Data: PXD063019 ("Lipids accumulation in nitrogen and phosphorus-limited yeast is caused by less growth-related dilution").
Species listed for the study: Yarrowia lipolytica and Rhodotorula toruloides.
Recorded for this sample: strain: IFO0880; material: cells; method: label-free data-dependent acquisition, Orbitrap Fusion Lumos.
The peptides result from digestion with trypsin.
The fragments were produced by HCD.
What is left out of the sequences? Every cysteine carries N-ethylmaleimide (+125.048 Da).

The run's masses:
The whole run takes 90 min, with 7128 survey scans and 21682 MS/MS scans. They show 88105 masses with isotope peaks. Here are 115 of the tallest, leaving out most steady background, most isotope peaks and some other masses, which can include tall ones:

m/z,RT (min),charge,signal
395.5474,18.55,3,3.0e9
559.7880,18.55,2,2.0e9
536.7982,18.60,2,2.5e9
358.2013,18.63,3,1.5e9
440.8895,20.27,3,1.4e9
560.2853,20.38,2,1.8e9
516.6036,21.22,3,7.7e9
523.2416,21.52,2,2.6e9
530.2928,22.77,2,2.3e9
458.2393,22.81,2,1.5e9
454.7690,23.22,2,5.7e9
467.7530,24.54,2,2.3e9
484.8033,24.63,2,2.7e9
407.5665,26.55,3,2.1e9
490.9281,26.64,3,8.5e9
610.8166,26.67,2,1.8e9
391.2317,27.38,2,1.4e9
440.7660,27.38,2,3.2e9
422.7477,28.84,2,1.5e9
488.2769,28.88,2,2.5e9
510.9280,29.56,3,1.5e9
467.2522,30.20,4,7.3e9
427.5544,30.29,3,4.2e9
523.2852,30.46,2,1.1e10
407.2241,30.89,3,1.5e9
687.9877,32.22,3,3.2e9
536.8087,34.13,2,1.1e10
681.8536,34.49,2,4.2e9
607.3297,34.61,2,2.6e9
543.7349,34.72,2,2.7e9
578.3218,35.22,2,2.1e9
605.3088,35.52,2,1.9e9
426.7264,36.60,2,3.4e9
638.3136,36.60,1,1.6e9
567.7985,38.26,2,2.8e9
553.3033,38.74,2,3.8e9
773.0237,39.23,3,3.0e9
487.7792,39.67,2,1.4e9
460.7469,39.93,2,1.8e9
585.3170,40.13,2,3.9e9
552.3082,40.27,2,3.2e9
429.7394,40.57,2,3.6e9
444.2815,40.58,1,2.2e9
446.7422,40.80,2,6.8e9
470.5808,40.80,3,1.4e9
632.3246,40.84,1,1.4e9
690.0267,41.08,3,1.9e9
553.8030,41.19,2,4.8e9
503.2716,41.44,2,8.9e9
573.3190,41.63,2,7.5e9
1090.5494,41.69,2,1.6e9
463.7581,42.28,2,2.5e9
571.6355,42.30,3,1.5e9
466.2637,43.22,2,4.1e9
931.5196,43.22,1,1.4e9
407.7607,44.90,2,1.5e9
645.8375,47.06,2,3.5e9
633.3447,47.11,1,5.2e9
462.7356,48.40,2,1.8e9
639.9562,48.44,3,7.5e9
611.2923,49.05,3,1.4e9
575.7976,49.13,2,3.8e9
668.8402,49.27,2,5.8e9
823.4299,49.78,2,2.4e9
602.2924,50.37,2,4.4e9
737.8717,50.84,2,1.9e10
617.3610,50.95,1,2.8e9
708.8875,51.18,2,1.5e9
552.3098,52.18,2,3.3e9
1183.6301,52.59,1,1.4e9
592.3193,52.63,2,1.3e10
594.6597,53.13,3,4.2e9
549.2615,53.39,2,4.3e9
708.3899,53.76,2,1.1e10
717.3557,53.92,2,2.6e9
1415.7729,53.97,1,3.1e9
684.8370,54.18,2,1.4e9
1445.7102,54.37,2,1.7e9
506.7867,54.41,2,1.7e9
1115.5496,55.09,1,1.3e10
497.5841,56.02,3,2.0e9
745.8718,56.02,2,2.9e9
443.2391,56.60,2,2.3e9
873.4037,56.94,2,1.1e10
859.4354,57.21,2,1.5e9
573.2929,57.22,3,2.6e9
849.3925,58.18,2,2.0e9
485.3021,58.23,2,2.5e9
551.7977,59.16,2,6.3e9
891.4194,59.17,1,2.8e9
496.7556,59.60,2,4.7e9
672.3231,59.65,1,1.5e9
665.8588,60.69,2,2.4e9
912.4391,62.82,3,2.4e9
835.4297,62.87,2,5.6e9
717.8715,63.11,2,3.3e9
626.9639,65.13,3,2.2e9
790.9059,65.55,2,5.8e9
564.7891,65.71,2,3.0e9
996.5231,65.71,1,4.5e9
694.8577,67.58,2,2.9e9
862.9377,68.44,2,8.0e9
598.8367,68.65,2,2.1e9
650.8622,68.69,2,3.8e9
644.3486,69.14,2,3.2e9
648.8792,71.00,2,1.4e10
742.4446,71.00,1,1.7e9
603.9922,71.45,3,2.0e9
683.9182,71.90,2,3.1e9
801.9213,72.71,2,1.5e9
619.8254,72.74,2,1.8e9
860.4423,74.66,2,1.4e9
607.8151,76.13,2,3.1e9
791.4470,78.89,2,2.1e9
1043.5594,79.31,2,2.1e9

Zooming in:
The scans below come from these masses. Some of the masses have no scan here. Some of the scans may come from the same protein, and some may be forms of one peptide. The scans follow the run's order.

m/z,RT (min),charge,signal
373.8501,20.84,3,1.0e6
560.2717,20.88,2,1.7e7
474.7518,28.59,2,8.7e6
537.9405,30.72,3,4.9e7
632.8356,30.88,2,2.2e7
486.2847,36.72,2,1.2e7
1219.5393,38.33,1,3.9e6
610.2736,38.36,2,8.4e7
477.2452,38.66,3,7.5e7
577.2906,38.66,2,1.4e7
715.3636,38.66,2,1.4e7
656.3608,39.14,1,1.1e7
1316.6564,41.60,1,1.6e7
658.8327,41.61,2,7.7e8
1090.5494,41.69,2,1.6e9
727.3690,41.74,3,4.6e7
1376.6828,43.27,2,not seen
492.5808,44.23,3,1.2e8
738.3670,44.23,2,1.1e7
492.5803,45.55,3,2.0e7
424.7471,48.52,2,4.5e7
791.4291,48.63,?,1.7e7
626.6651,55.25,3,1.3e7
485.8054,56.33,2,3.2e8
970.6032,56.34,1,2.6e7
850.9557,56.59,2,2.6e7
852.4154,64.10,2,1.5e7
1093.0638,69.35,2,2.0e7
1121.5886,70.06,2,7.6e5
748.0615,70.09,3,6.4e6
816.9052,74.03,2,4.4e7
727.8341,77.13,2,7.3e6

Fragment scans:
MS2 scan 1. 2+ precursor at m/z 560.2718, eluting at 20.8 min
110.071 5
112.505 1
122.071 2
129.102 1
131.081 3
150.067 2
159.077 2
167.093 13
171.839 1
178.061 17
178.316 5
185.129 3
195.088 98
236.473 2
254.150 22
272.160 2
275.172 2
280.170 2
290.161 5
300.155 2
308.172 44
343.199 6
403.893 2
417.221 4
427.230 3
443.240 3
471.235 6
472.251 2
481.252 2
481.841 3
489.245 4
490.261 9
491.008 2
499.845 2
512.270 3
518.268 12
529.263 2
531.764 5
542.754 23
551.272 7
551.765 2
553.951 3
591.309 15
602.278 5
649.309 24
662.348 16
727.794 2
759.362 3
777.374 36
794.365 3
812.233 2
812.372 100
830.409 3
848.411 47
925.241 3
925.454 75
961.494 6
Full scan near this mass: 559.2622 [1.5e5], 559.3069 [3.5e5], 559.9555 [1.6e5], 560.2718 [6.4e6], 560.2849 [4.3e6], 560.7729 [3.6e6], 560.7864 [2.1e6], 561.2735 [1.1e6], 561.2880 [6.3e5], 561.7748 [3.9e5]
First choice: GHIYMTANGR - high, 99%
What each peak is: 812.372 (y7); 195.088 (b2); 925.454 (y8); 308.172 (b3); 649.309 (y6); 167.093 (a2); 518.268 (y5); 551.272 (p-H2O²⁺); 471.235 (b4); 290.161 (b3-H2O); 110.071 (H immonium); 531.764 (y9²⁺); 602.278 (b5); 417.221 (y4); 443.240 (a4); 794.365 (y7-H2O)
Probable second peptide in the scan: GTIADATGSAQK (2+, m/z 560.29): 159.077 (b2); 272.160 (b3); 275.172 (y2); 343.199 (b4); 490.261 (y5); 529.263 (b6); 591.309 (y6); 662.348 (y7); 777.374 (y8); 848.411 (y9); 961.494 (y10)

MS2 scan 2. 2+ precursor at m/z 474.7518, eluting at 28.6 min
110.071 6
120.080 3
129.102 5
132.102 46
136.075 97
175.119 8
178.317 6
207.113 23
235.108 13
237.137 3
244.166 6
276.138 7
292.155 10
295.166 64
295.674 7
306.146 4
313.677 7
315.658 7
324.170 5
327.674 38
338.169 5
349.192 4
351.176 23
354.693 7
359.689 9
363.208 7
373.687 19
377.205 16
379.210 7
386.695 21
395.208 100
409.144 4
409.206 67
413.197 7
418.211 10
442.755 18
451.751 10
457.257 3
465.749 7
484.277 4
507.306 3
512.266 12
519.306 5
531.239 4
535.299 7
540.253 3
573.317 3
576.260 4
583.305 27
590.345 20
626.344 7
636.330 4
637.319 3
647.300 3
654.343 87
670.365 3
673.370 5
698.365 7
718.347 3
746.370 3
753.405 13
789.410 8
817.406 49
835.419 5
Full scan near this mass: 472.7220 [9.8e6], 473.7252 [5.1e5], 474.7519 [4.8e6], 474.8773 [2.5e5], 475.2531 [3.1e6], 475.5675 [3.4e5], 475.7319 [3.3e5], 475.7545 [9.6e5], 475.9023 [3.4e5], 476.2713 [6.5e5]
First choice: M(+15.99)KHVAAYL - high, 99%
What each peak is: 136.075 (Y immonium); 654.343 (b6); 409.206 (b7²⁺); 295.166 (y2); 817.406 (b7); 132.102 (y1); 327.674 (b6²⁺); 583.305 (b5); 207.113 (int. AY-CO); 590.345 (b6-CH4SO); 442.755 (p-CH4SO²⁺); 235.108 (int. AY); 753.405 (b7-CH4SO); 512.266 (b4); 292.155 (b5²⁺); 789.410 (a7); 465.749 (p-H2O²⁺); 276.138 (b2); 379.210 (int. HVAA); 413.197 (b3); 626.344 (a6); 110.071 (H immonium); 519.306 (b5-CH4SO); 673.370 (y6); 306.146 (int. AAY); 636.330 (b6-H2O); 637.319 (b6-NH3); 237.137 (int. HV)

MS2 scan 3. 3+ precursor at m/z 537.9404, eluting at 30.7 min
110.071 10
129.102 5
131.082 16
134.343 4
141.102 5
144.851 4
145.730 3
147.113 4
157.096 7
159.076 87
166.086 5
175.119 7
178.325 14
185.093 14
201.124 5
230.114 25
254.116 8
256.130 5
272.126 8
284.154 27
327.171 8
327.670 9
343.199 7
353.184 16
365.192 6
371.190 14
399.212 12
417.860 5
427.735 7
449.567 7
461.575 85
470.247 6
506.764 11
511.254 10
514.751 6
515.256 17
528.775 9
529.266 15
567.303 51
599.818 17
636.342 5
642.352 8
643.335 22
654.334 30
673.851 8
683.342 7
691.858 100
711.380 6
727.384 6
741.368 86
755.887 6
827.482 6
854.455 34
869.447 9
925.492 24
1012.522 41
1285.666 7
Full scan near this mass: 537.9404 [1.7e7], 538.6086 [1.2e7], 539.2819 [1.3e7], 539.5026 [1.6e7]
First choice: TGAPSSVSAISSPAHSR - high, 99%
What each peak is: 691.858 (y14²⁺); 159.076 (b2); 741.368 (y7); 461.575 (y14³⁺); 567.303 (y5); 1012.522 (y10); 854.455 (y8); 654.334 (y6); 284.154 (y5²⁺); 230.114 (b3); 925.492 (y9); 643.335 (y13²⁺); 599.818 (y12²⁺); 131.082 (a2); 529.266 (int. PSSVSA); 371.190 (y7²⁺); 185.093 (int. PS); 399.212 (y3); 506.764 (y10²⁺); 110.071 (H immonium); 327.670 (y6²⁺); 254.116 (int. PSS-H2O); 272.126 (int. PSS); 327.171 (b4); 175.119 (y1); 683.342 (y14-NH3²⁺); 157.096 (int. PS-CO); 427.735 (y8²⁺); 1285.666 (y13); 755.887 (y16²⁺); 470.247 (y4); 727.384 (y15²⁺); 256.130 (int. APS); 201.124 (int. IS)

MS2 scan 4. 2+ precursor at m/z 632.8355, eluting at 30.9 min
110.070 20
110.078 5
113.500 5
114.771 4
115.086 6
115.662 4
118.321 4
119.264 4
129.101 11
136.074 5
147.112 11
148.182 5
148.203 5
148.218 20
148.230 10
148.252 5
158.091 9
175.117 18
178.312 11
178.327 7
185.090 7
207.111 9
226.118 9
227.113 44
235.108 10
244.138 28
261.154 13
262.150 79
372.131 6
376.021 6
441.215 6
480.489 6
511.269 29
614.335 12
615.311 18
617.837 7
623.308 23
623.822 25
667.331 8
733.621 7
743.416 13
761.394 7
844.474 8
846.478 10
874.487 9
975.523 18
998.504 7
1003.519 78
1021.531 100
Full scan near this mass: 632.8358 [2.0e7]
First choice: SRPGSLYIESR - fairly high, 85%
What each peak is: 1021.531 (y9); 262.150 (y2); 1003.519 (b9); 227.113 (b2-NH3); 511.269 (y9²⁺); 244.138 (b2); 623.822 (p-H2O²⁺); 175.117 (y1); 975.523 (a9); 846.478 (a8); 874.487 (b8); 158.091 (y1-NH3); 667.331 (y5); 761.394 (b7); 136.074 (Y immonium)

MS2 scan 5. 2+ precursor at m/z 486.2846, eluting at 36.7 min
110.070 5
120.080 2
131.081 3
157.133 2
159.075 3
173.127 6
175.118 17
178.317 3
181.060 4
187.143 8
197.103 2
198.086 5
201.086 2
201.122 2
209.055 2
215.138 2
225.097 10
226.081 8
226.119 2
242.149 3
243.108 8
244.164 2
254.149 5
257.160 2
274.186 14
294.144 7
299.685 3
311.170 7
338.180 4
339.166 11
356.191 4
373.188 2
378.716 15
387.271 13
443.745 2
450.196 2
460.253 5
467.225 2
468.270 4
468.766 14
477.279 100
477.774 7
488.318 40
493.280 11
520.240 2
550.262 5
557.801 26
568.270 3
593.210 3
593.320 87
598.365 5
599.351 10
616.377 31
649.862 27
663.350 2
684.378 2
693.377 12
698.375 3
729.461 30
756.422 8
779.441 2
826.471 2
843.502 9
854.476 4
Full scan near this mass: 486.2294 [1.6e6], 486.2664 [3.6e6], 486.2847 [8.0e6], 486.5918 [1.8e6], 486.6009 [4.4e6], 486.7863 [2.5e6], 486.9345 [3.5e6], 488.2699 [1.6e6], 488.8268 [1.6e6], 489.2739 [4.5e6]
First choice: QNLQTIVR - high, 99%
What each peak is: 477.279 (p-H2O²⁺); 488.318 (y4); 616.377 (y5); 729.461 (y6); 175.118 (y1); 274.186 (y2); 387.271 (y3); 339.166 (b3-NH3); 599.351 (y5-NH3); 225.097 (b2-H2O); 843.502 (y7); 187.143 (int. TI-CO); 226.081 (b2-NH3); 243.108 (b2); 477.774 (p-NH3²⁺); 598.365 (y5-H2O); 338.180 (b3-H2O); 356.191 (b3); 299.685 (y5-H2O²⁺); 242.149 (int. LQ); 568.270 (b5-NH3); 698.375 (b6); 779.441 (b7-H2O); 215.138 (int. TI); 467.225 (b4-NH3); 257.160 (y2-NH3); 826.471 (y7-NH3)

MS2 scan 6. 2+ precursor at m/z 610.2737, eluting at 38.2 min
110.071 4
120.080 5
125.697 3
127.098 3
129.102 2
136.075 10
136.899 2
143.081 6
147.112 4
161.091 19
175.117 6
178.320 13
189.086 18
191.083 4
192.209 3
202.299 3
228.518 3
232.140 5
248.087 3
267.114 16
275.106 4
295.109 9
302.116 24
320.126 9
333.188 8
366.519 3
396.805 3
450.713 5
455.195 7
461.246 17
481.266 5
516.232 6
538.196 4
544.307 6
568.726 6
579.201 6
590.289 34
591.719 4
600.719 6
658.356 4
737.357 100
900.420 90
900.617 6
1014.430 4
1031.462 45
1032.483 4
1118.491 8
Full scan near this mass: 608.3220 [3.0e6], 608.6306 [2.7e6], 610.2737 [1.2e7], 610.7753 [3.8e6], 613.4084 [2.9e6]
First choice: TSMYFEQTGR - high, 99%
What each peak is: 737.357 (y6); 900.420 (y7); 1031.462 (y8); 590.289 (y5); 302.116 (b3-H2O); 161.091 (a2); 189.086 (b2); 461.246 (y4); 267.114 (int. MY-CO); 136.075 (Y immonium); 295.109 (int. MY); 320.126 (b3); 333.188 (y3); 1118.491 (y9); 175.117 (y1); 516.232 (y8²⁺); 232.140 (y2); 450.713 (y7²⁺); 120.080 (F immonium); 1014.430 (y8-NH3)

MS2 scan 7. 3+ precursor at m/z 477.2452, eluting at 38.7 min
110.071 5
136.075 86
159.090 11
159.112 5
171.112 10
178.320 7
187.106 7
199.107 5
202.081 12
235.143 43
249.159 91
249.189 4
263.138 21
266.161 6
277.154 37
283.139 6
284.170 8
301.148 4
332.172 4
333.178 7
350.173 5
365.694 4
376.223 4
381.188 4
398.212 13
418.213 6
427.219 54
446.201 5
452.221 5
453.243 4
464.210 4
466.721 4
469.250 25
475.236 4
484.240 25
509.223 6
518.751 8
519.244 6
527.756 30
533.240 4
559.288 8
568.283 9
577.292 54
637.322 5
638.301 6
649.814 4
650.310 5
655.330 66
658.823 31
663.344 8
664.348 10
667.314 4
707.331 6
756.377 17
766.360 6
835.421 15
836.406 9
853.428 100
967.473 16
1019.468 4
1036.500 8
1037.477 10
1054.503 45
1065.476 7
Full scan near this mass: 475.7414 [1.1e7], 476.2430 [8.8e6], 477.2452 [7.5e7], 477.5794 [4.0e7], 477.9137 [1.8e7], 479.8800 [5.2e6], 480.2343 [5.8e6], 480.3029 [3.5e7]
First choice: IYVSNPTWANHK - high, 99%
What each peak is: 853.428 (y7); 249.159 (a2); 136.075 (Y immonium); 655.330 (y5); 577.292 (b5); 427.219 (y7²⁺); 1054.503 (y9); 235.143 (int. YV-CO); 277.154 (b2); 658.823 (y11²⁺); 527.756 (y9²⁺); 484.240 (y8²⁺); 469.250 (y4); 263.138 (int. YV); 756.377 (y6); 967.473 (y8); 835.421 (y7-H2O); 398.212 (y3); 202.081 (int. SN); 159.090 (W immonium); 171.112 (int. PT-CO); 1037.477 (y9-NH3); 836.406 (y7-NH3); 568.283 (y10-H2O²⁺); 284.170 (y2); 1036.500 (y9-H2O); 559.288 (b5-H2O); 518.751 (y9-H2O²⁺); 187.106 (int. VS); 638.301 (y5-NH3); 283.139 (int. VSN-H2O); 519.244 (y9-NH3²⁺); 418.213 (y7-H2O²⁺); 509.223 (int. WANH); 266.161 (y2-H2O); 159.112 (int. VS-CO); 452.221 (y4-NH3); 350.173 (int. YVS); 110.071 (H immonium); 199.107 (int. PT); 650.310 (y11-NH3²⁺); 649.814 (y11-H2O²⁺); 464.210 (int. YVSN); 381.188 (y3-NH3); 475.236 (y8-H2O²⁺); 376.223 (b3); 301.148 (int. VSN)

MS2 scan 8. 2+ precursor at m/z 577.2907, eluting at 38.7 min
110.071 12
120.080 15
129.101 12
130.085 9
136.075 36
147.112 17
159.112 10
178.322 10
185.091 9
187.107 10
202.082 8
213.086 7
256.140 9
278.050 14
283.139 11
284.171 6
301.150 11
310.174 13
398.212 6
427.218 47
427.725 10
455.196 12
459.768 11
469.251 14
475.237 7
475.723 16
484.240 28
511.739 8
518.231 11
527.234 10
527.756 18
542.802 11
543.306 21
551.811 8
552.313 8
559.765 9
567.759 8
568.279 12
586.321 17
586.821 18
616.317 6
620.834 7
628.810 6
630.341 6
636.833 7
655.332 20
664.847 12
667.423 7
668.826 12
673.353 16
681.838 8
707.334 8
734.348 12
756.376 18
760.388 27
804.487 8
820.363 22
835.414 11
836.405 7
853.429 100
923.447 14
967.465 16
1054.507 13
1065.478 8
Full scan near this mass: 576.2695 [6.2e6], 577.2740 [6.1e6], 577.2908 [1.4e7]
Relative to scan 7, this peptide measures about 276.15 Da lighter. The two peak together, so the shorter may have broken off the longer in the ion source. The peaks in common include that scan's y4, y5, y7, y7²⁺, y8, y8²⁺, y9 and y9²⁺. Moved by the same mass: that scan's b5 to 301.150 (b3 here).
First choice: VSNPTWANHK - high, 99%
What each peak is: 853.429 (y7); 427.218 (y7²⁺); 484.240 (y8²⁺); 655.332 (y5); 527.756 (y9²⁺); 147.112 (y1); 475.723 (y8-NH3²⁺); 967.465 (y8); 469.251 (y4); 1054.507 (y9); 129.101 (y1-H2O); 110.071 (H immonium); 568.279 (p-H2O²⁺); 835.414 (y7-H2O); 283.139 (b3-H2O); 301.150 (b3); 159.112 (a2); 187.107 (b2); 130.085 (y1-NH3); 202.082 (int. SN); 836.405 (y7-NH3); 475.237 (y8-H2O²⁺); 284.171 (y2); 398.212 (y3)

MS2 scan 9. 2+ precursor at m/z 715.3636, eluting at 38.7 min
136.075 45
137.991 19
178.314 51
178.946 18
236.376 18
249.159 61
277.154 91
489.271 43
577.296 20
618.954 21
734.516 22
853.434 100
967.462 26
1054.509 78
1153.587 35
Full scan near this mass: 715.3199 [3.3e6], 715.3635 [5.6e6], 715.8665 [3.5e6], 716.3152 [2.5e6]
The same neutral mass as scan 7, at another charge and at about the same time. Recurring here: scan 7's b2, b5, y7, y8 and y9.
First choice: IYVSNPTWANHK - fairly high, 90%
What each peak is: 853.434 (y7); 277.154 (b2); 1054.509 (y9); 249.159 (a2); 136.075 (Y immonium); 1153.587 (y10); 967.462 (y8); 577.296 (b5)

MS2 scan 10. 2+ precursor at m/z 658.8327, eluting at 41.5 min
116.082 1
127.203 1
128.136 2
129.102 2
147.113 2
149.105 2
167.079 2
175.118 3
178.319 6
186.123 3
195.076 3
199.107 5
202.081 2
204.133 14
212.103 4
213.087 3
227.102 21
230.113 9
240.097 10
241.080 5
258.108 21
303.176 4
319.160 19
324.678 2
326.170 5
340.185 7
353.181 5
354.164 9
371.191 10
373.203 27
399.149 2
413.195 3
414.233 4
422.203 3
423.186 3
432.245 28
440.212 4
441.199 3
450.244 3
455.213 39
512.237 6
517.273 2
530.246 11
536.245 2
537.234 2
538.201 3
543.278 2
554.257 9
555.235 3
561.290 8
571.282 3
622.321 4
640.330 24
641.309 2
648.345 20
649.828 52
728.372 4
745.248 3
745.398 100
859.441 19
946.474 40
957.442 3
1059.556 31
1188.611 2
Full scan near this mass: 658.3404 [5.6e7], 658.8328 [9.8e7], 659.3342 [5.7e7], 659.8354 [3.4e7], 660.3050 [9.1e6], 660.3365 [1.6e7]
First choice: QEISNPPTFGAR - high, 99%
What each peak is: 745.398 (y7); 649.828 (p-H2O²⁺); 946.474 (y9); 1059.556 (y10); 373.203 (y7²⁺); 258.108 (b2); 648.345 (y6); 859.441 (y8); 240.097 (b2-H2O); 371.191 (b3); 230.113 (a2); 554.257 (b5-H2O); 354.164 (b3-NH3); 199.107 (int. PT); 241.080 (b2-NH3); 353.181 (b3-H2O); 728.372 (y7-NH3); 303.176 (y3); 212.103 (int. NP); 440.212 (b4-H2O); 450.244 (y4); 441.199 (b4-NH3); 555.235 (b5-NH3); 175.118 (y1); 324.678 (y6²⁺); 202.081 (int. SN)

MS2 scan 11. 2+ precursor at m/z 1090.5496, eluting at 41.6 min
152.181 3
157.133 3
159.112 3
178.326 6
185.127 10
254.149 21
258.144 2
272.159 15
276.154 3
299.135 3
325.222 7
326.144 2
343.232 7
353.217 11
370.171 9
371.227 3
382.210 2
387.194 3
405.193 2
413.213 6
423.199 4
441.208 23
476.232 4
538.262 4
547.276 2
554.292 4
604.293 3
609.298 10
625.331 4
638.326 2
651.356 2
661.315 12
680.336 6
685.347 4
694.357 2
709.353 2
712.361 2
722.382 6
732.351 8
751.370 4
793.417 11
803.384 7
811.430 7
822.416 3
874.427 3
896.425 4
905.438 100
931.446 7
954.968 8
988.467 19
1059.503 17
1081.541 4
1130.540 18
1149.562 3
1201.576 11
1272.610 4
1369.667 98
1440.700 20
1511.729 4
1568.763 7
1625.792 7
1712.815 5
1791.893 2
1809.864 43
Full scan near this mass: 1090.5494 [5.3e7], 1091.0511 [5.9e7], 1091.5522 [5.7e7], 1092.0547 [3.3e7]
First choice: LASVPSGGAAPAAAAGGAAAGGAAEEK - high, 99%
What each peak is: 905.438 (y23²⁺); 1369.667 (y17); 1809.864 (y23); 441.208 (int. PSGGAA); 254.149 (b3-H2O); 1440.700 (y18); 988.467 (y12); 1130.540 (y14); 1059.503 (y13); 272.159 (b3); 661.315 (y7); 353.217 (b4-H2O); 793.417 (b10-H2O); 1201.576 (y15); 185.127 (b2); 370.171 (int. PSGGA); 732.351 (y8); 954.968 (y24²⁺); 803.384 (y9); 1568.763 (y20); 1625.792 (y21); 811.430 (b10); 931.446 (y11); 343.232 (a4); 722.382 (b9-H2O); 1712.815 (y22); 476.232 (y4); 1511.729 (y19); 1272.610 (y16); 896.425 (y23-H2O²⁺); 1081.541 (p-H2O²⁺); 371.227 (b4); 299.135 (int. PSGG); 604.293 (y6); 157.133 (a2); 276.154 (y2); 874.427 (y10); 382.210 (int. PAAAA); 547.276 (y5); 258.144 (y2-H2O); 405.193 (y3)

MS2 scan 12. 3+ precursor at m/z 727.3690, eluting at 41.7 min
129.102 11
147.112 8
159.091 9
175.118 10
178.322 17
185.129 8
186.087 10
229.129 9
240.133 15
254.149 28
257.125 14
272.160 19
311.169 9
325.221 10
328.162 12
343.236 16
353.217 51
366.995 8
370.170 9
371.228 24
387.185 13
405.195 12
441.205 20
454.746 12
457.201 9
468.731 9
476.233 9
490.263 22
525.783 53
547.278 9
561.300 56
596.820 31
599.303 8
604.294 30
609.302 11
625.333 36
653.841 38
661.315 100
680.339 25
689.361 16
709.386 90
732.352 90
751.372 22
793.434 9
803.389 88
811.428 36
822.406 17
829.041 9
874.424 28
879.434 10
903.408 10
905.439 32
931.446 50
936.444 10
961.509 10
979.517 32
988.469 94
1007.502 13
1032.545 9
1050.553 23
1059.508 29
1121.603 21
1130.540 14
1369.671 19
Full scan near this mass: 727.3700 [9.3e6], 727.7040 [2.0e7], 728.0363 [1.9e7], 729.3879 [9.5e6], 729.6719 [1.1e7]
Same neutral mass as scan 11, in a different charge state and at about the same time. Shared peaks include that scan's y9, y10, y11, y12, y13, y14, y17 and y23²⁺.
First choice: LASVPSGGAAPAAAAGGAAAGGAAEEK - high, 99%
What each peak is: 661.315 (y7); 988.469 (y12); 732.352 (y8); 803.389 (y9); 353.217 (b4-H2O); 931.446 (y11); 811.428 (b10); 979.517 (b12); 905.439 (y23²⁺); 604.294 (y6); 1059.508 (y13); 254.149 (b3-H2O); 874.424 (y10); 371.228 (b4); 1050.553 (b13); 1121.603 (b14); 272.160 (b3); 1369.671 (y17); 343.236 (a4); 240.133 (int. AAP); 257.125 (int. GGAA); 1130.540 (y14); 387.185 (y3-H2O); 405.195 (y3); 129.102 (y1-H2O); 186.087 (int. GGA); 961.509 (b12-H2O); 547.278 (y5); 370.170 (int. PSGGA); 311.169 (int. AAPA); 476.233 (y4); 1032.545 (b13-H2O); 147.112 (y1); 185.129 (b2)

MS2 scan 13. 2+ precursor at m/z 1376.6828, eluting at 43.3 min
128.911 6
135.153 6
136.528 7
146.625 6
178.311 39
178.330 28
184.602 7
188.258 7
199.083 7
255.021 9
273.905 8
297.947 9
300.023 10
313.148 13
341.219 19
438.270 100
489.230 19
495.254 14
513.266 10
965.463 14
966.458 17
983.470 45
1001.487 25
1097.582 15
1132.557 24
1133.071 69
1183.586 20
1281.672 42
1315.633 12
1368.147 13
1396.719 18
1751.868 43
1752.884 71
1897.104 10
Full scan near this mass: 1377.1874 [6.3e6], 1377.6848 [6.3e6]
First choice: SATQTPNTSLPSTANPSPTTSTATPPPK - low, 60%
What each peak is: 438.270 (y4); 1752.884 (y18 isotope); 983.470 (b10-H2O); 1751.868 (y18); 1281.672 (y13); 1001.487 (b10); 1132.557 (y23²⁺); 489.230 (b5); 341.219 (y3); 1097.582 (y11); 313.148 (int. TPN); 513.266 (int. PNTSL)

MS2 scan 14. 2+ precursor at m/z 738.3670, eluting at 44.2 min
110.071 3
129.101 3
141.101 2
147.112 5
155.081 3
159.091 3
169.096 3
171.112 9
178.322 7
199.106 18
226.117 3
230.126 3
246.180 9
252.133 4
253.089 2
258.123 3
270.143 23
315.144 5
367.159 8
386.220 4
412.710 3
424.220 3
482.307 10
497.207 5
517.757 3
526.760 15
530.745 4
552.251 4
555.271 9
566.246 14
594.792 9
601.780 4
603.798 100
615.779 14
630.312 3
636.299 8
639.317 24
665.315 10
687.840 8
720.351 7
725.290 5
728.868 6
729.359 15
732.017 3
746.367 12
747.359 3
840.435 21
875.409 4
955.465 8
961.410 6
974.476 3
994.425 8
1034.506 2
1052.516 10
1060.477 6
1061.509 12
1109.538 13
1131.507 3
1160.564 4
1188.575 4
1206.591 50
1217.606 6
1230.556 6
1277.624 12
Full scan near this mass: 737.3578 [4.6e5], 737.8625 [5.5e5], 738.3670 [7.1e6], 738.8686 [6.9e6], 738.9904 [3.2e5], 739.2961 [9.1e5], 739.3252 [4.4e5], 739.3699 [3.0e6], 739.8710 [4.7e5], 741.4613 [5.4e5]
First choice: TPAPGPN(+0.98)GWDHVVK - high, 99%
What each peak is: 603.798 (y11²⁺); 1206.591 (y11); 639.317 (y12²⁺); 270.143 (b3); 840.435 (y7); 199.106 (b2); 729.359 (p-H2O²⁺); 526.760 (y9²⁺); 566.246 (b11²⁺); 615.779 (b12²⁺); 1109.538 (y10); 1277.624 (y12); 1052.516 (y9); 482.307 (y4); 665.315 (b13²⁺); 594.792 (y11-H2O²⁺); 246.180 (y2); 555.271 (y10²⁺); 171.112 (a2); 687.840 (y13²⁺); 994.425 (b10); 636.299 (b7); 955.465 (y8); 367.159 (int. PGPN(+0.98)); 1230.556 (b12); 147.112 (y1); 252.133 (b3-H2O); 1188.575 (y11-H2O); 424.220 (b5); 630.312 (y12-H2O²⁺); 110.071 (H immonium); 159.091 (W immonium); 129.101 (y1-H2O); 226.117 (int. APG); 169.096 (int. PA); 517.757 (y9-H2O²⁺); 155.081 (int. PG); 1034.506 (y9-H2O); 141.101 (int. PA-CO)

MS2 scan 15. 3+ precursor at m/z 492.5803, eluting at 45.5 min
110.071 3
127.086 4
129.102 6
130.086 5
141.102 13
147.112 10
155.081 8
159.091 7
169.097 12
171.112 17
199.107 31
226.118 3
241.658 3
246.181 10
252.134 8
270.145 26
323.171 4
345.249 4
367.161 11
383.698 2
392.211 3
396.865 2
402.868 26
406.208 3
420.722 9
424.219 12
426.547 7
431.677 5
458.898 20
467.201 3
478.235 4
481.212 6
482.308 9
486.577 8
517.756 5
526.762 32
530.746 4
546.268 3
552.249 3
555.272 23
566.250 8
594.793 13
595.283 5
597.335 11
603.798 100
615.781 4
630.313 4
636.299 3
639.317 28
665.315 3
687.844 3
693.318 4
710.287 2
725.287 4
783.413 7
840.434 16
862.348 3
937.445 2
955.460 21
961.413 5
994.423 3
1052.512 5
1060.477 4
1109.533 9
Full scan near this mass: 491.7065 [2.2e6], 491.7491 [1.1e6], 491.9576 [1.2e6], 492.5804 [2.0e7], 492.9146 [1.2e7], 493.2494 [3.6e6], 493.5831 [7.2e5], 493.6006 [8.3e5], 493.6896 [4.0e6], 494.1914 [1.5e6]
Same neutral mass as scan 14, in a different charge state. Shared peaks include scan 14's y8, y9, y9²⁺, y10, y10²⁺, y11²⁺, y12²⁺ and y13²⁺.
First choice: TPAPGPN(+0.98)GWDHVVK - high, 99%
What each peak is: 603.798 (y11²⁺); 526.762 (y9²⁺); 199.107 (b2); 639.317 (y12²⁺); 270.145 (b3); 402.868 (y11³⁺); 555.272 (y10²⁺); 955.460 (y8); 458.898 (y13³⁺); 171.112 (a2); 840.434 (y7); 594.793 (y11-H2O²⁺); 141.102 (int. PA-CO); 424.219 (b5); 169.097 (int. PA); 597.335 (y5); 367.161 (int. PGPN(+0.98)); 147.112 (y1); 246.181 (y2); 482.308 (y4); 420.722 (y7²⁺); 1109.533 (y10); 566.250 (b11²⁺); 486.577 (p-H2O³⁺); 252.134 (b3-H2O); 155.081 (int. PG); 159.091 (W immonium); 783.413 (y6); 426.547 (y12³⁺); 129.102 (y1-H2O); 517.756 (y9-H2O²⁺); 130.086 (y1-NH3); 1052.512 (y9); 595.283 (y11-NH3²⁺); 693.318 (b8); 630.313 (y12-H2O²⁺); 615.781 (b12²⁺); 345.249 (y3); 127.086 (int. PG-CO); 323.171 (int. PAPG); 478.235 (y8²⁺); 687.844 (y13²⁺); 110.071 (H immonium); 241.658 (y4²⁺); 546.268 (y10-H2O²⁺); 392.211 (y6²⁺); 226.118 (int. APG); 636.299 (b7); 994.423 (b10); 665.315 (b13²⁺); 406.208 (b5-H2O); 383.698 (y6-NH3²⁺); 937.445 (y8-H2O)

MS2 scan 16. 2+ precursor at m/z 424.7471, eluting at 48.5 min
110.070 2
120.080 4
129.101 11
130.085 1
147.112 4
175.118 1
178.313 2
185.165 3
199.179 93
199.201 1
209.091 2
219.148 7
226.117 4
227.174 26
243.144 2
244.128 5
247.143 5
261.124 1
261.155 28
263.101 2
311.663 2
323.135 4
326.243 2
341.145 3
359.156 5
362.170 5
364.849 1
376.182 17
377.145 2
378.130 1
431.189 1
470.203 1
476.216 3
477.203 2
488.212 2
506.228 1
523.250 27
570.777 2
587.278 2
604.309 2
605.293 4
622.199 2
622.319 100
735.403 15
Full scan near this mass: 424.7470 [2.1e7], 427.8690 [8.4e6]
First choice: LIVFDNK - high, 99%
What each peak is: 622.319 (y5); 199.179 (a2); 261.155 (y2); 523.250 (y4); 227.174 (b2); 376.182 (y3); 735.403 (y6); 129.101 (y1-H2O); 219.148 (int. VF-CO); 359.156 (y3-NH3); 247.143 (int. VF); 244.128 (y2-NH3); 362.170 (int. VFD); 605.293 (y5-NH3); 120.080 (F immonium); 147.112 (y1); 476.216 (int. VFDN); 377.145 (int. FDN); 311.663 (y5²⁺); 243.144 (y2-H2O); 326.243 (b3); 263.101 (int. FD); 604.309 (y5-H2O); 506.228 (y4-NH3); 130.085 (y1-NH3)

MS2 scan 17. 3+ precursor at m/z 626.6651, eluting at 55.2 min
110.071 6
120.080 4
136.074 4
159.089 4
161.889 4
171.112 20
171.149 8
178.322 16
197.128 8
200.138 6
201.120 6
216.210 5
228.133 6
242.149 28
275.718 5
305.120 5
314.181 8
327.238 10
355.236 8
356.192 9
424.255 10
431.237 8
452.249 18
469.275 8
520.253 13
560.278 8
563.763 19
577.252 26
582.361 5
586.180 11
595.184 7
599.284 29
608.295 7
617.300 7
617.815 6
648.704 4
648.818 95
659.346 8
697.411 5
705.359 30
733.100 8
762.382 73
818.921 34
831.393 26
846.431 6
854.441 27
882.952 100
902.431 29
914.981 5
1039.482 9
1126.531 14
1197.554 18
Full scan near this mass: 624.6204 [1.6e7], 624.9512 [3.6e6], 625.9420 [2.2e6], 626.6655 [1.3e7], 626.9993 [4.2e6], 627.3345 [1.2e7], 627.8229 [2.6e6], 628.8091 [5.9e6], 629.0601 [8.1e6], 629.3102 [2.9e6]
First choice: IGALNIVASHAGDVEGGAAR - high, 99%
What each peak is: 882.952 (y19²⁺); 648.818 (y14²⁺); 762.382 (y16²⁺); 818.921 (y17²⁺); 705.359 (y15²⁺); 599.284 (y13²⁺); 902.431 (y10); 242.149 (b3); 854.441 (y18²⁺); 831.393 (y9); 171.112 (b2); 563.763 (y12²⁺); 1197.554 (y13); 452.249 (b5-NH3); 1126.531 (y12); 520.253 (y11²⁺); 327.238 (a4); 1039.482 (y11); 356.192 (int. GALN); 469.275 (b5); 659.346 (y7); 560.278 (y6); 431.237 (y5); 355.236 (b4); 228.133 (int. LN); 110.071 (H immonium); 200.138 (int. LN-CO); 582.361 (b6)

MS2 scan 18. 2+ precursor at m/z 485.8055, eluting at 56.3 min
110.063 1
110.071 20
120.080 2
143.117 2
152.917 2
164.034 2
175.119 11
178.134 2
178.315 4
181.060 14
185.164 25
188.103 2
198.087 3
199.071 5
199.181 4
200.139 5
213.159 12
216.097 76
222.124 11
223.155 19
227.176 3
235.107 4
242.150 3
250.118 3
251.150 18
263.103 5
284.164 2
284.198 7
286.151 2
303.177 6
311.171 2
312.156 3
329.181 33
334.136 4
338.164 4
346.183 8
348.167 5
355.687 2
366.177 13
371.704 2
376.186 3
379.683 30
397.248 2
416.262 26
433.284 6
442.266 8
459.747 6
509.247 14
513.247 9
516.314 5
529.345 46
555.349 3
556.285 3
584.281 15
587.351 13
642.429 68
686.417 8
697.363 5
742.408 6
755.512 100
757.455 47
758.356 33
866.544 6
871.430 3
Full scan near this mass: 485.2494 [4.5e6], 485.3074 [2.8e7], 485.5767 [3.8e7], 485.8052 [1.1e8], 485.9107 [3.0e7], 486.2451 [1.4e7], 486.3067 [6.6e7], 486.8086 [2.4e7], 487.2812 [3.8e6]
First choice: SQLLILQR - high, 99%
What each peak is: 755.512 (y6); 216.097 (b2); 642.429 (y5); 529.345 (y4); 329.181 (b3); 416.262 (y3); 175.119 (y1); 442.266 (b4); 866.544 (y7-NH3); 303.177 (y2); 199.071 (b2-NH3); 199.181 (int. LL-CO); 198.087 (b2-H2O); 312.156 (b3-NH3); 555.349 (b5); 227.176 (int. LL); 242.150 (int. QL); 188.103 (a2); 311.171 (b3-H2O); 286.151 (y2-NH3)

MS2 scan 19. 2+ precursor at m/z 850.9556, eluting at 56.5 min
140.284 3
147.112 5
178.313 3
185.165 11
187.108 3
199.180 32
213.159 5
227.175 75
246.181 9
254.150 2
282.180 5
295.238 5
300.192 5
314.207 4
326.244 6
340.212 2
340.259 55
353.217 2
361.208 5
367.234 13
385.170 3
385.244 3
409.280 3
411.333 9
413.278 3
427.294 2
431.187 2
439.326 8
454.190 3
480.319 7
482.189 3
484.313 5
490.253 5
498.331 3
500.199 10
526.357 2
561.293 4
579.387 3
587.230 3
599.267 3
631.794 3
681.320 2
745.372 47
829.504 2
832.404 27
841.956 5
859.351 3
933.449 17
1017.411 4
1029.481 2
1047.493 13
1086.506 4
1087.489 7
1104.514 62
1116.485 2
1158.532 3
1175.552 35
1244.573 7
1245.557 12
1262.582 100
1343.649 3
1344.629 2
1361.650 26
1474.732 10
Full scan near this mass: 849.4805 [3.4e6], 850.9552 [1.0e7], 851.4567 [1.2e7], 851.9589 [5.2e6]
First choice: LLLVSAGNTSPSAEDVK - high, 99%
What each peak is: 1262.582 (y13); 227.175 (b2); 1104.514 (y11); 340.259 (b3); 745.372 (y7); 1175.552 (y12); 199.180 (a2); 832.404 (y8); 1361.650 (y14); 933.449 (y9); 1047.493 (y10); 1245.557 (y13-NH3); 185.165 (int. LV-CO); 500.199 (int. PSAED); 1474.732 (y15); 411.333 (a4); 246.181 (y2); 439.326 (b4); 1087.489 (y11-NH3); 1244.573 (y13-H2O); 326.244 (int. LLV); 841.956 (p-H2O²⁺); 213.159 (int. LV); 300.192 (int. LVS); 282.180 (int. LVS-H2O); 361.208 (y3); 490.253 (y4); 147.112 (y1); 561.293 (y5); 1086.506 (y11-H2O); 599.267 (int. PSAEDV); 579.387 (b6-H2O); 631.794 (y13²⁺); 1158.532 (y12-NH3); 187.108 (int. VS); 385.170 (int. PSAE); 1343.649 (y14-H2O); 1029.481 (y10-H2O); 1344.629 (y14-NH3); 526.357 (b5)

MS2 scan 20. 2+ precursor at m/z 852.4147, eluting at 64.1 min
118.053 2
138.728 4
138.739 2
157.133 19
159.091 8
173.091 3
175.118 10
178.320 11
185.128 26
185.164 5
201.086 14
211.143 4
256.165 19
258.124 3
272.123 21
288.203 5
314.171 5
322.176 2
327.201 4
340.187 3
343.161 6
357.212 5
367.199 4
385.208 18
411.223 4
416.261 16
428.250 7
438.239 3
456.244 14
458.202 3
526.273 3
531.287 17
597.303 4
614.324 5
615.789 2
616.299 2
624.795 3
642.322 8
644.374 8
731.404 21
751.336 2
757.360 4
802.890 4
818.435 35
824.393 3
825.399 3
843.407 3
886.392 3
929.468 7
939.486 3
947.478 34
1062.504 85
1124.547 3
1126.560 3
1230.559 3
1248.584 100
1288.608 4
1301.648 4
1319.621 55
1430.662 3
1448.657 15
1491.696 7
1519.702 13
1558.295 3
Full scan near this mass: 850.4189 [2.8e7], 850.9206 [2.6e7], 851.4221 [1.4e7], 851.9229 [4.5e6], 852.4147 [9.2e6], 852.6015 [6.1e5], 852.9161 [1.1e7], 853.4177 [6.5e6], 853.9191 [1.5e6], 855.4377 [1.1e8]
First choice: ALAEAWDESSIDQIR - high, 99%
What each peak is: 1248.584 (y10); 1062.504 (y9); 1319.621 (y11); 818.435 (y7); 947.478 (y8); 185.128 (b2); 272.123 (int. AEA); 731.404 (y6); 157.133 (a2); 256.165 (b3); 385.208 (b4); 531.287 (y4); 416.261 (y3); 1448.657 (y12); 201.086 (int. AE); 456.244 (b5); 1519.702 (y13); 175.118 (y1); 644.374 (y5); 642.322 (b6); 159.091 (W immonium); 929.468 (y8-H2O); 428.250 (a5); 357.212 (a4); 314.171 (int. LAE); 614.324 (a6); 288.203 (y2); 367.199 (b4-H2O); 843.407 (p-H2O²⁺); 258.124 (int. AW); 173.091 (int. AE-CO); 624.795 (y10²⁺); 458.202 (int. AEAW); 1430.662 (y12-H2O); 886.392 (b8); 438.239 (b5-H2O); 615.789 (y10-H2O²⁺)

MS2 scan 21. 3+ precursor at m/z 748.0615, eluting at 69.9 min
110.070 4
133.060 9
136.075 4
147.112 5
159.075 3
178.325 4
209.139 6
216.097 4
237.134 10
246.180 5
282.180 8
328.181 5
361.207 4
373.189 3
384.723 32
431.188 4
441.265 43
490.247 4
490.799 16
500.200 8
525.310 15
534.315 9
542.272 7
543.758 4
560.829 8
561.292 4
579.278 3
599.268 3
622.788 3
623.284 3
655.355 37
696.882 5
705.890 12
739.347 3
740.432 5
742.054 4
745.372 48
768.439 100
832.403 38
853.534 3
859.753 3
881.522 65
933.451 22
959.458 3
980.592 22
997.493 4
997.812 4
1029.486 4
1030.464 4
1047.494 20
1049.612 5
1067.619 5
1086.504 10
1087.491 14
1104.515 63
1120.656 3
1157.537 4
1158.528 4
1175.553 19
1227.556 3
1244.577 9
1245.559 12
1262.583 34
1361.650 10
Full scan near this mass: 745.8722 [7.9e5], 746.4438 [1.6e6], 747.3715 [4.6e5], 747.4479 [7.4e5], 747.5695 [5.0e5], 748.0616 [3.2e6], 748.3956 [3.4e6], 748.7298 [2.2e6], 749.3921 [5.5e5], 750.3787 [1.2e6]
Compared with scan 19, the neutral mass is about 541.27 Da heavier. Shared peaks include that scan's y7, y8, y9, y10, y11, y12, y13 and y14. Shifted by that mass: that scan's b2 to 768.439 (b7 here), b3 to 881.522 (b8 here), b4 to 980.592 (b9 here), b5 to 1067.619 (b10 here).
First choice: HVAAYLLLVSAGNTSPSAEDVK - high, 99%
What each peak is: 768.439 (b7); 881.522 (b8); 1104.515 (y11); 745.372 (y7); 441.265 (b8²⁺); 832.403 (y8); 655.355 (b6); 1262.583 (y13); 384.723 (b7²⁺); 980.592 (b9); 933.451 (y9); 1047.494 (y10); 1175.553 (y12); 490.799 (b9²⁺); 525.310 (b10-H2O²⁺); 1087.491 (y11-NH3); 1245.559 (y13-NH3); 705.890 (b14²⁺); 1086.504 (y11-H2O); 1361.650 (y14); 237.134 (b2); 1244.577 (y13-H2O); 534.315 (b10²⁺); 500.200 (int. PSAED); 560.829 (b11-H2O²⁺); 542.272 (b5); 209.139 (a2); 246.180 (y2); 328.181 (b6²⁺); 696.882 (b14-H2O²⁺); 1067.619 (b10); 1049.612 (b10-H2O); 147.112 (y1); 361.207 (y3); 1030.464 (y10-NH3); 543.758 (y11-H2O²⁺); 110.070 (H immonium); 1158.528 (y12-NH3); 1157.537 (y12-H2O); 216.097 (int. NT); 1029.486 (y10-H2O); 742.054 (p-H2O³⁺); 561.292 (y5); 136.075 (Y immonium); 490.247 (y4); 1120.656 (b11-H2O); 599.268 (int. PSAEDV); 373.189 (y7²⁺); 623.284 (y13-NH3²⁺); 622.788 (y13-H2O²⁺); 853.534 (a8); 159.075 (int. SA); 579.278 (y12-H2O²⁺)

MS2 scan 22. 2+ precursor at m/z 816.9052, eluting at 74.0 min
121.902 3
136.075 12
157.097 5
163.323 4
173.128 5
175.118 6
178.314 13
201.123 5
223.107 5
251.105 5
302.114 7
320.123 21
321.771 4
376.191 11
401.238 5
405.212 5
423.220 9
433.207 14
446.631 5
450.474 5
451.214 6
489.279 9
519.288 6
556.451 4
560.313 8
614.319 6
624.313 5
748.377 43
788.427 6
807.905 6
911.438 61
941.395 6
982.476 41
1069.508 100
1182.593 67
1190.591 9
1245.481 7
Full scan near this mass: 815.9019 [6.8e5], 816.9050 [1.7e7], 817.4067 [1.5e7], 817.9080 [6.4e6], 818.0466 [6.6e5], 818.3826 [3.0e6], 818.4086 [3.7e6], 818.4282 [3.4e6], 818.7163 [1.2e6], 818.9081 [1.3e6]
First choice: YSSILSAYGMALSNR - high, 99%
What each peak is: 1069.508 (y10); 1182.593 (y11); 911.438 (y8); 748.377 (y7); 982.476 (y9); 320.123 (b3-H2O); 433.207 (b4-H2O); 136.075 (Y immonium); 376.191 (y3); 489.279 (y4); 423.220 (a4); 560.313 (y5); 175.118 (y1); 807.905 (p-H2O²⁺); 451.214 (b4); 223.107 (a2); 401.238 (int. SSIL); 201.123 (int. SI); 173.128 (int. SI-CO); 251.105 (b2)

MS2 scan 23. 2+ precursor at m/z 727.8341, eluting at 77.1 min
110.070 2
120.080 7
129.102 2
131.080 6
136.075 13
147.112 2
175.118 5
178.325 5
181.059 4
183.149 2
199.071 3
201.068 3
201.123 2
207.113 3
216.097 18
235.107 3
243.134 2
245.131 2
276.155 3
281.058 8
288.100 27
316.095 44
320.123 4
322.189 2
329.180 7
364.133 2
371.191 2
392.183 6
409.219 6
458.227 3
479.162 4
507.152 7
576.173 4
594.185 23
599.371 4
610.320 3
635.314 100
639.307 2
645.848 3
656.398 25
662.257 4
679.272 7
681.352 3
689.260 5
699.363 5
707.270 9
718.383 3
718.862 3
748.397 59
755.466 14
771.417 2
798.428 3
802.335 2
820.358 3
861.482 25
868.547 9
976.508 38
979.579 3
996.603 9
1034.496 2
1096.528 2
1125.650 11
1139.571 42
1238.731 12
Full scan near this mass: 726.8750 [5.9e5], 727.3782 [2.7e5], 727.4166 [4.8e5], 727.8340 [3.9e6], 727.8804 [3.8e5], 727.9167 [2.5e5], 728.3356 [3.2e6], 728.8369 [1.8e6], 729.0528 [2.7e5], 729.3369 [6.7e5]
First choice: SCYDILPESFR - high, 99%
What each peak is: 635.314 (y5); 748.397 (y6); 316.095 (b2); 1139.571 (y9); 976.508 (y8); 288.100 (a2); 861.482 (y7); 594.185 (b4); 136.075 (Y immonium); 707.270 (b5); 507.152 (int. CYD); 120.080 (F immonium); 679.272 (a5); 392.183 (int. YDI); 409.219 (y3); 175.118 (y1); 689.260 (b5-H2O); 479.162 (b3); 576.173 (b4-H2O); 820.358 (b6); 235.107 (int. SF); 207.113 (int. SF-CO); 802.335 (b6-H2O); 322.189 (y2)

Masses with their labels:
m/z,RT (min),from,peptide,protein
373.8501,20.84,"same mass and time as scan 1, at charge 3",GHIYMTANGR,Aspartate aminotransferase (A0A0K3C7K8)
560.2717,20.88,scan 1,GHIYMTANGR,Aspartate aminotransferase (A0A0K3C7K8)
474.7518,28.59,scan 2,M(+15.99)KHVAAYL,60s Acidic ribosomal protein-domain containing protein (A0A0K3CKG0)
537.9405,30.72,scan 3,TGAPSSVSAISSPAHSR,Proteophosphoglycan ppg4 (A0A2T0AGF6)
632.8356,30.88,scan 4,SRPGSLYIESR,Proteophosphoglycan ppg4 (A0A2T0AGF6)
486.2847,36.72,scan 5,QNLQTIVR,AP-3 complex subunit delta (A0A061ARN7)
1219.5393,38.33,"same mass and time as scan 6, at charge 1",TSMYFEQTGR,5-oxoprolinase (A0A2T0A2F7)
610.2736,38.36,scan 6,TSMYFEQTGR,5-oxoprolinase (A0A2T0A2F7)
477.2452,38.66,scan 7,IYVSNPTWANHK,Aspartate aminotransferase (A0A0K3C7K8)
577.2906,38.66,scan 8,VSNPTWANHK,Aspartate aminotransferase (A0A0K3C7K8)
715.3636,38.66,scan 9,IYVSNPTWANHK,Aspartate aminotransferase (A0A0K3C7K8)
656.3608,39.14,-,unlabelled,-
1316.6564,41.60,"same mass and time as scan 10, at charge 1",QEISNPPTFGAR,Aspartate aminotransferase (A0A0K3C7K8)
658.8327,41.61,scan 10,QEISNPPTFGAR,Aspartate aminotransferase (A0A0K3C7K8)
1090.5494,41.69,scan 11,LASVPSGGAAPAAAAGGAAAGGAAEEK,60s Acidic ribosomal protein-domain containing protein (A0A0K3CKG0)
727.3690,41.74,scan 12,LASVPSGGAAPAAAAGGAAAGGAAEEK,60s Acidic ribosomal protein-domain containing protein (A0A0K3CKG0)
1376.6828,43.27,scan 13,SATQTPNTSLPSTANPSPTTSTATPPPK (uncertain),"Putative nuclear protein SNF4 (A0A0K3CG61), if the peptide is right"
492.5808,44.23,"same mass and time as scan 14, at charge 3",TPAPGPN(+0.98)GWDHVVK,Aspartate aminotransferase (A0A0K3C7K8)
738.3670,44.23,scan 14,TPAPGPN(+0.98)GWDHVVK,Aspartate aminotransferase (A0A0K3C7K8)
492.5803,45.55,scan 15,TPAPGPN(+0.98)GWDHVVK,Aspartate aminotransferase (A0A0K3C7K8)
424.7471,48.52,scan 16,LIVFDNK,Putative nuclear protein SNF4 (A0A0K3CG61)
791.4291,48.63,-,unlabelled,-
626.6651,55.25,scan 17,IGALNIVASHAGDVEGGAAR,Aspartate aminotransferase (A0A0K3C7K8)
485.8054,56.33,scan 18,SQLLILQR,Aspartate aminotransferase (A0A0K3C7K8)
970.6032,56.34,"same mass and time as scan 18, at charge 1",SQLLILQR,Aspartate aminotransferase (A0A0K3C7K8)
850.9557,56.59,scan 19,LLLVSAGNTSPSAEDVK,60s Acidic ribosomal protein-domain containing protein (A0A0K3CKG0)
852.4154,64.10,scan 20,ALAEAWDESSIDQIR,AP-3 complex subunit delta (A0A061ARN7)
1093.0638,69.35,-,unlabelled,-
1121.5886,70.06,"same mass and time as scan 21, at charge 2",HVAAYLLLVSAGNTSPSAEDVK,60s Acidic ribosomal protein-domain containing protein (A0A0K3CKG0)
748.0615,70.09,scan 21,HVAAYLLLVSAGNTSPSAEDVK,60s Acidic ribosomal protein-domain containing protein (A0A0K3CKG0)
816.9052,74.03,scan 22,YSSILSAYGMALSNR,5-oxoprolinase (A0A2T0A2F7)
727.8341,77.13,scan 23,SCYDILPESFR,Putative nuclear protein SNF4 (A0A0K3CG61)

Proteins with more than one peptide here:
- Scans 1, 7, 8, 9, 10, 14, 15, 17 and 18: 7 peptides of Aspartate aminotransferase (FGENESH: predicted gene_1.503, A0A0K3C7K8). These scans cover residues 164-175, 297-316, 319-338, 381-394 and 416-425 of its 451 residues.
- Scans 2, 11, 12, 19 and 21: 4 peptides of 60s Acidic ribosomal protein-domain containing protein (FGENESH: predicted gene_9.127, A0A0K3CKG0). These scans cover residues 1-24 and 62-88 of its 110 residues.
- Scans 3 and 4: 2 peptides of Proteophosphoglycan ppg4 (AAT19DRAFT_12505, A0A2T0AGF6). These scans cover residues 491-501 and 748-764 of its 1431 residues.
- Scans 5 and 20: 2 peptides of AP-3 complex subunit delta (RHTO0S_03e01596g, A0A061ARN7). These scans cover residues 379-386 and 589-603 of its 926 residues.
- Scans 6 and 22: 2 peptides of 5-oxoprolinase (AAT19DRAFT_9537, A0A2T0A2F7). These scans cover residues 549-563 and 702-711 of its 761 residues.
- Scans 16 and 23: 2 peptides of Putative nuclear protein SNF4 (FGENESH: predicted gene_6.293, A0A0K3CG61). These scans cover residues 78-95 of its 590 residues. Scan 13 may belong here too.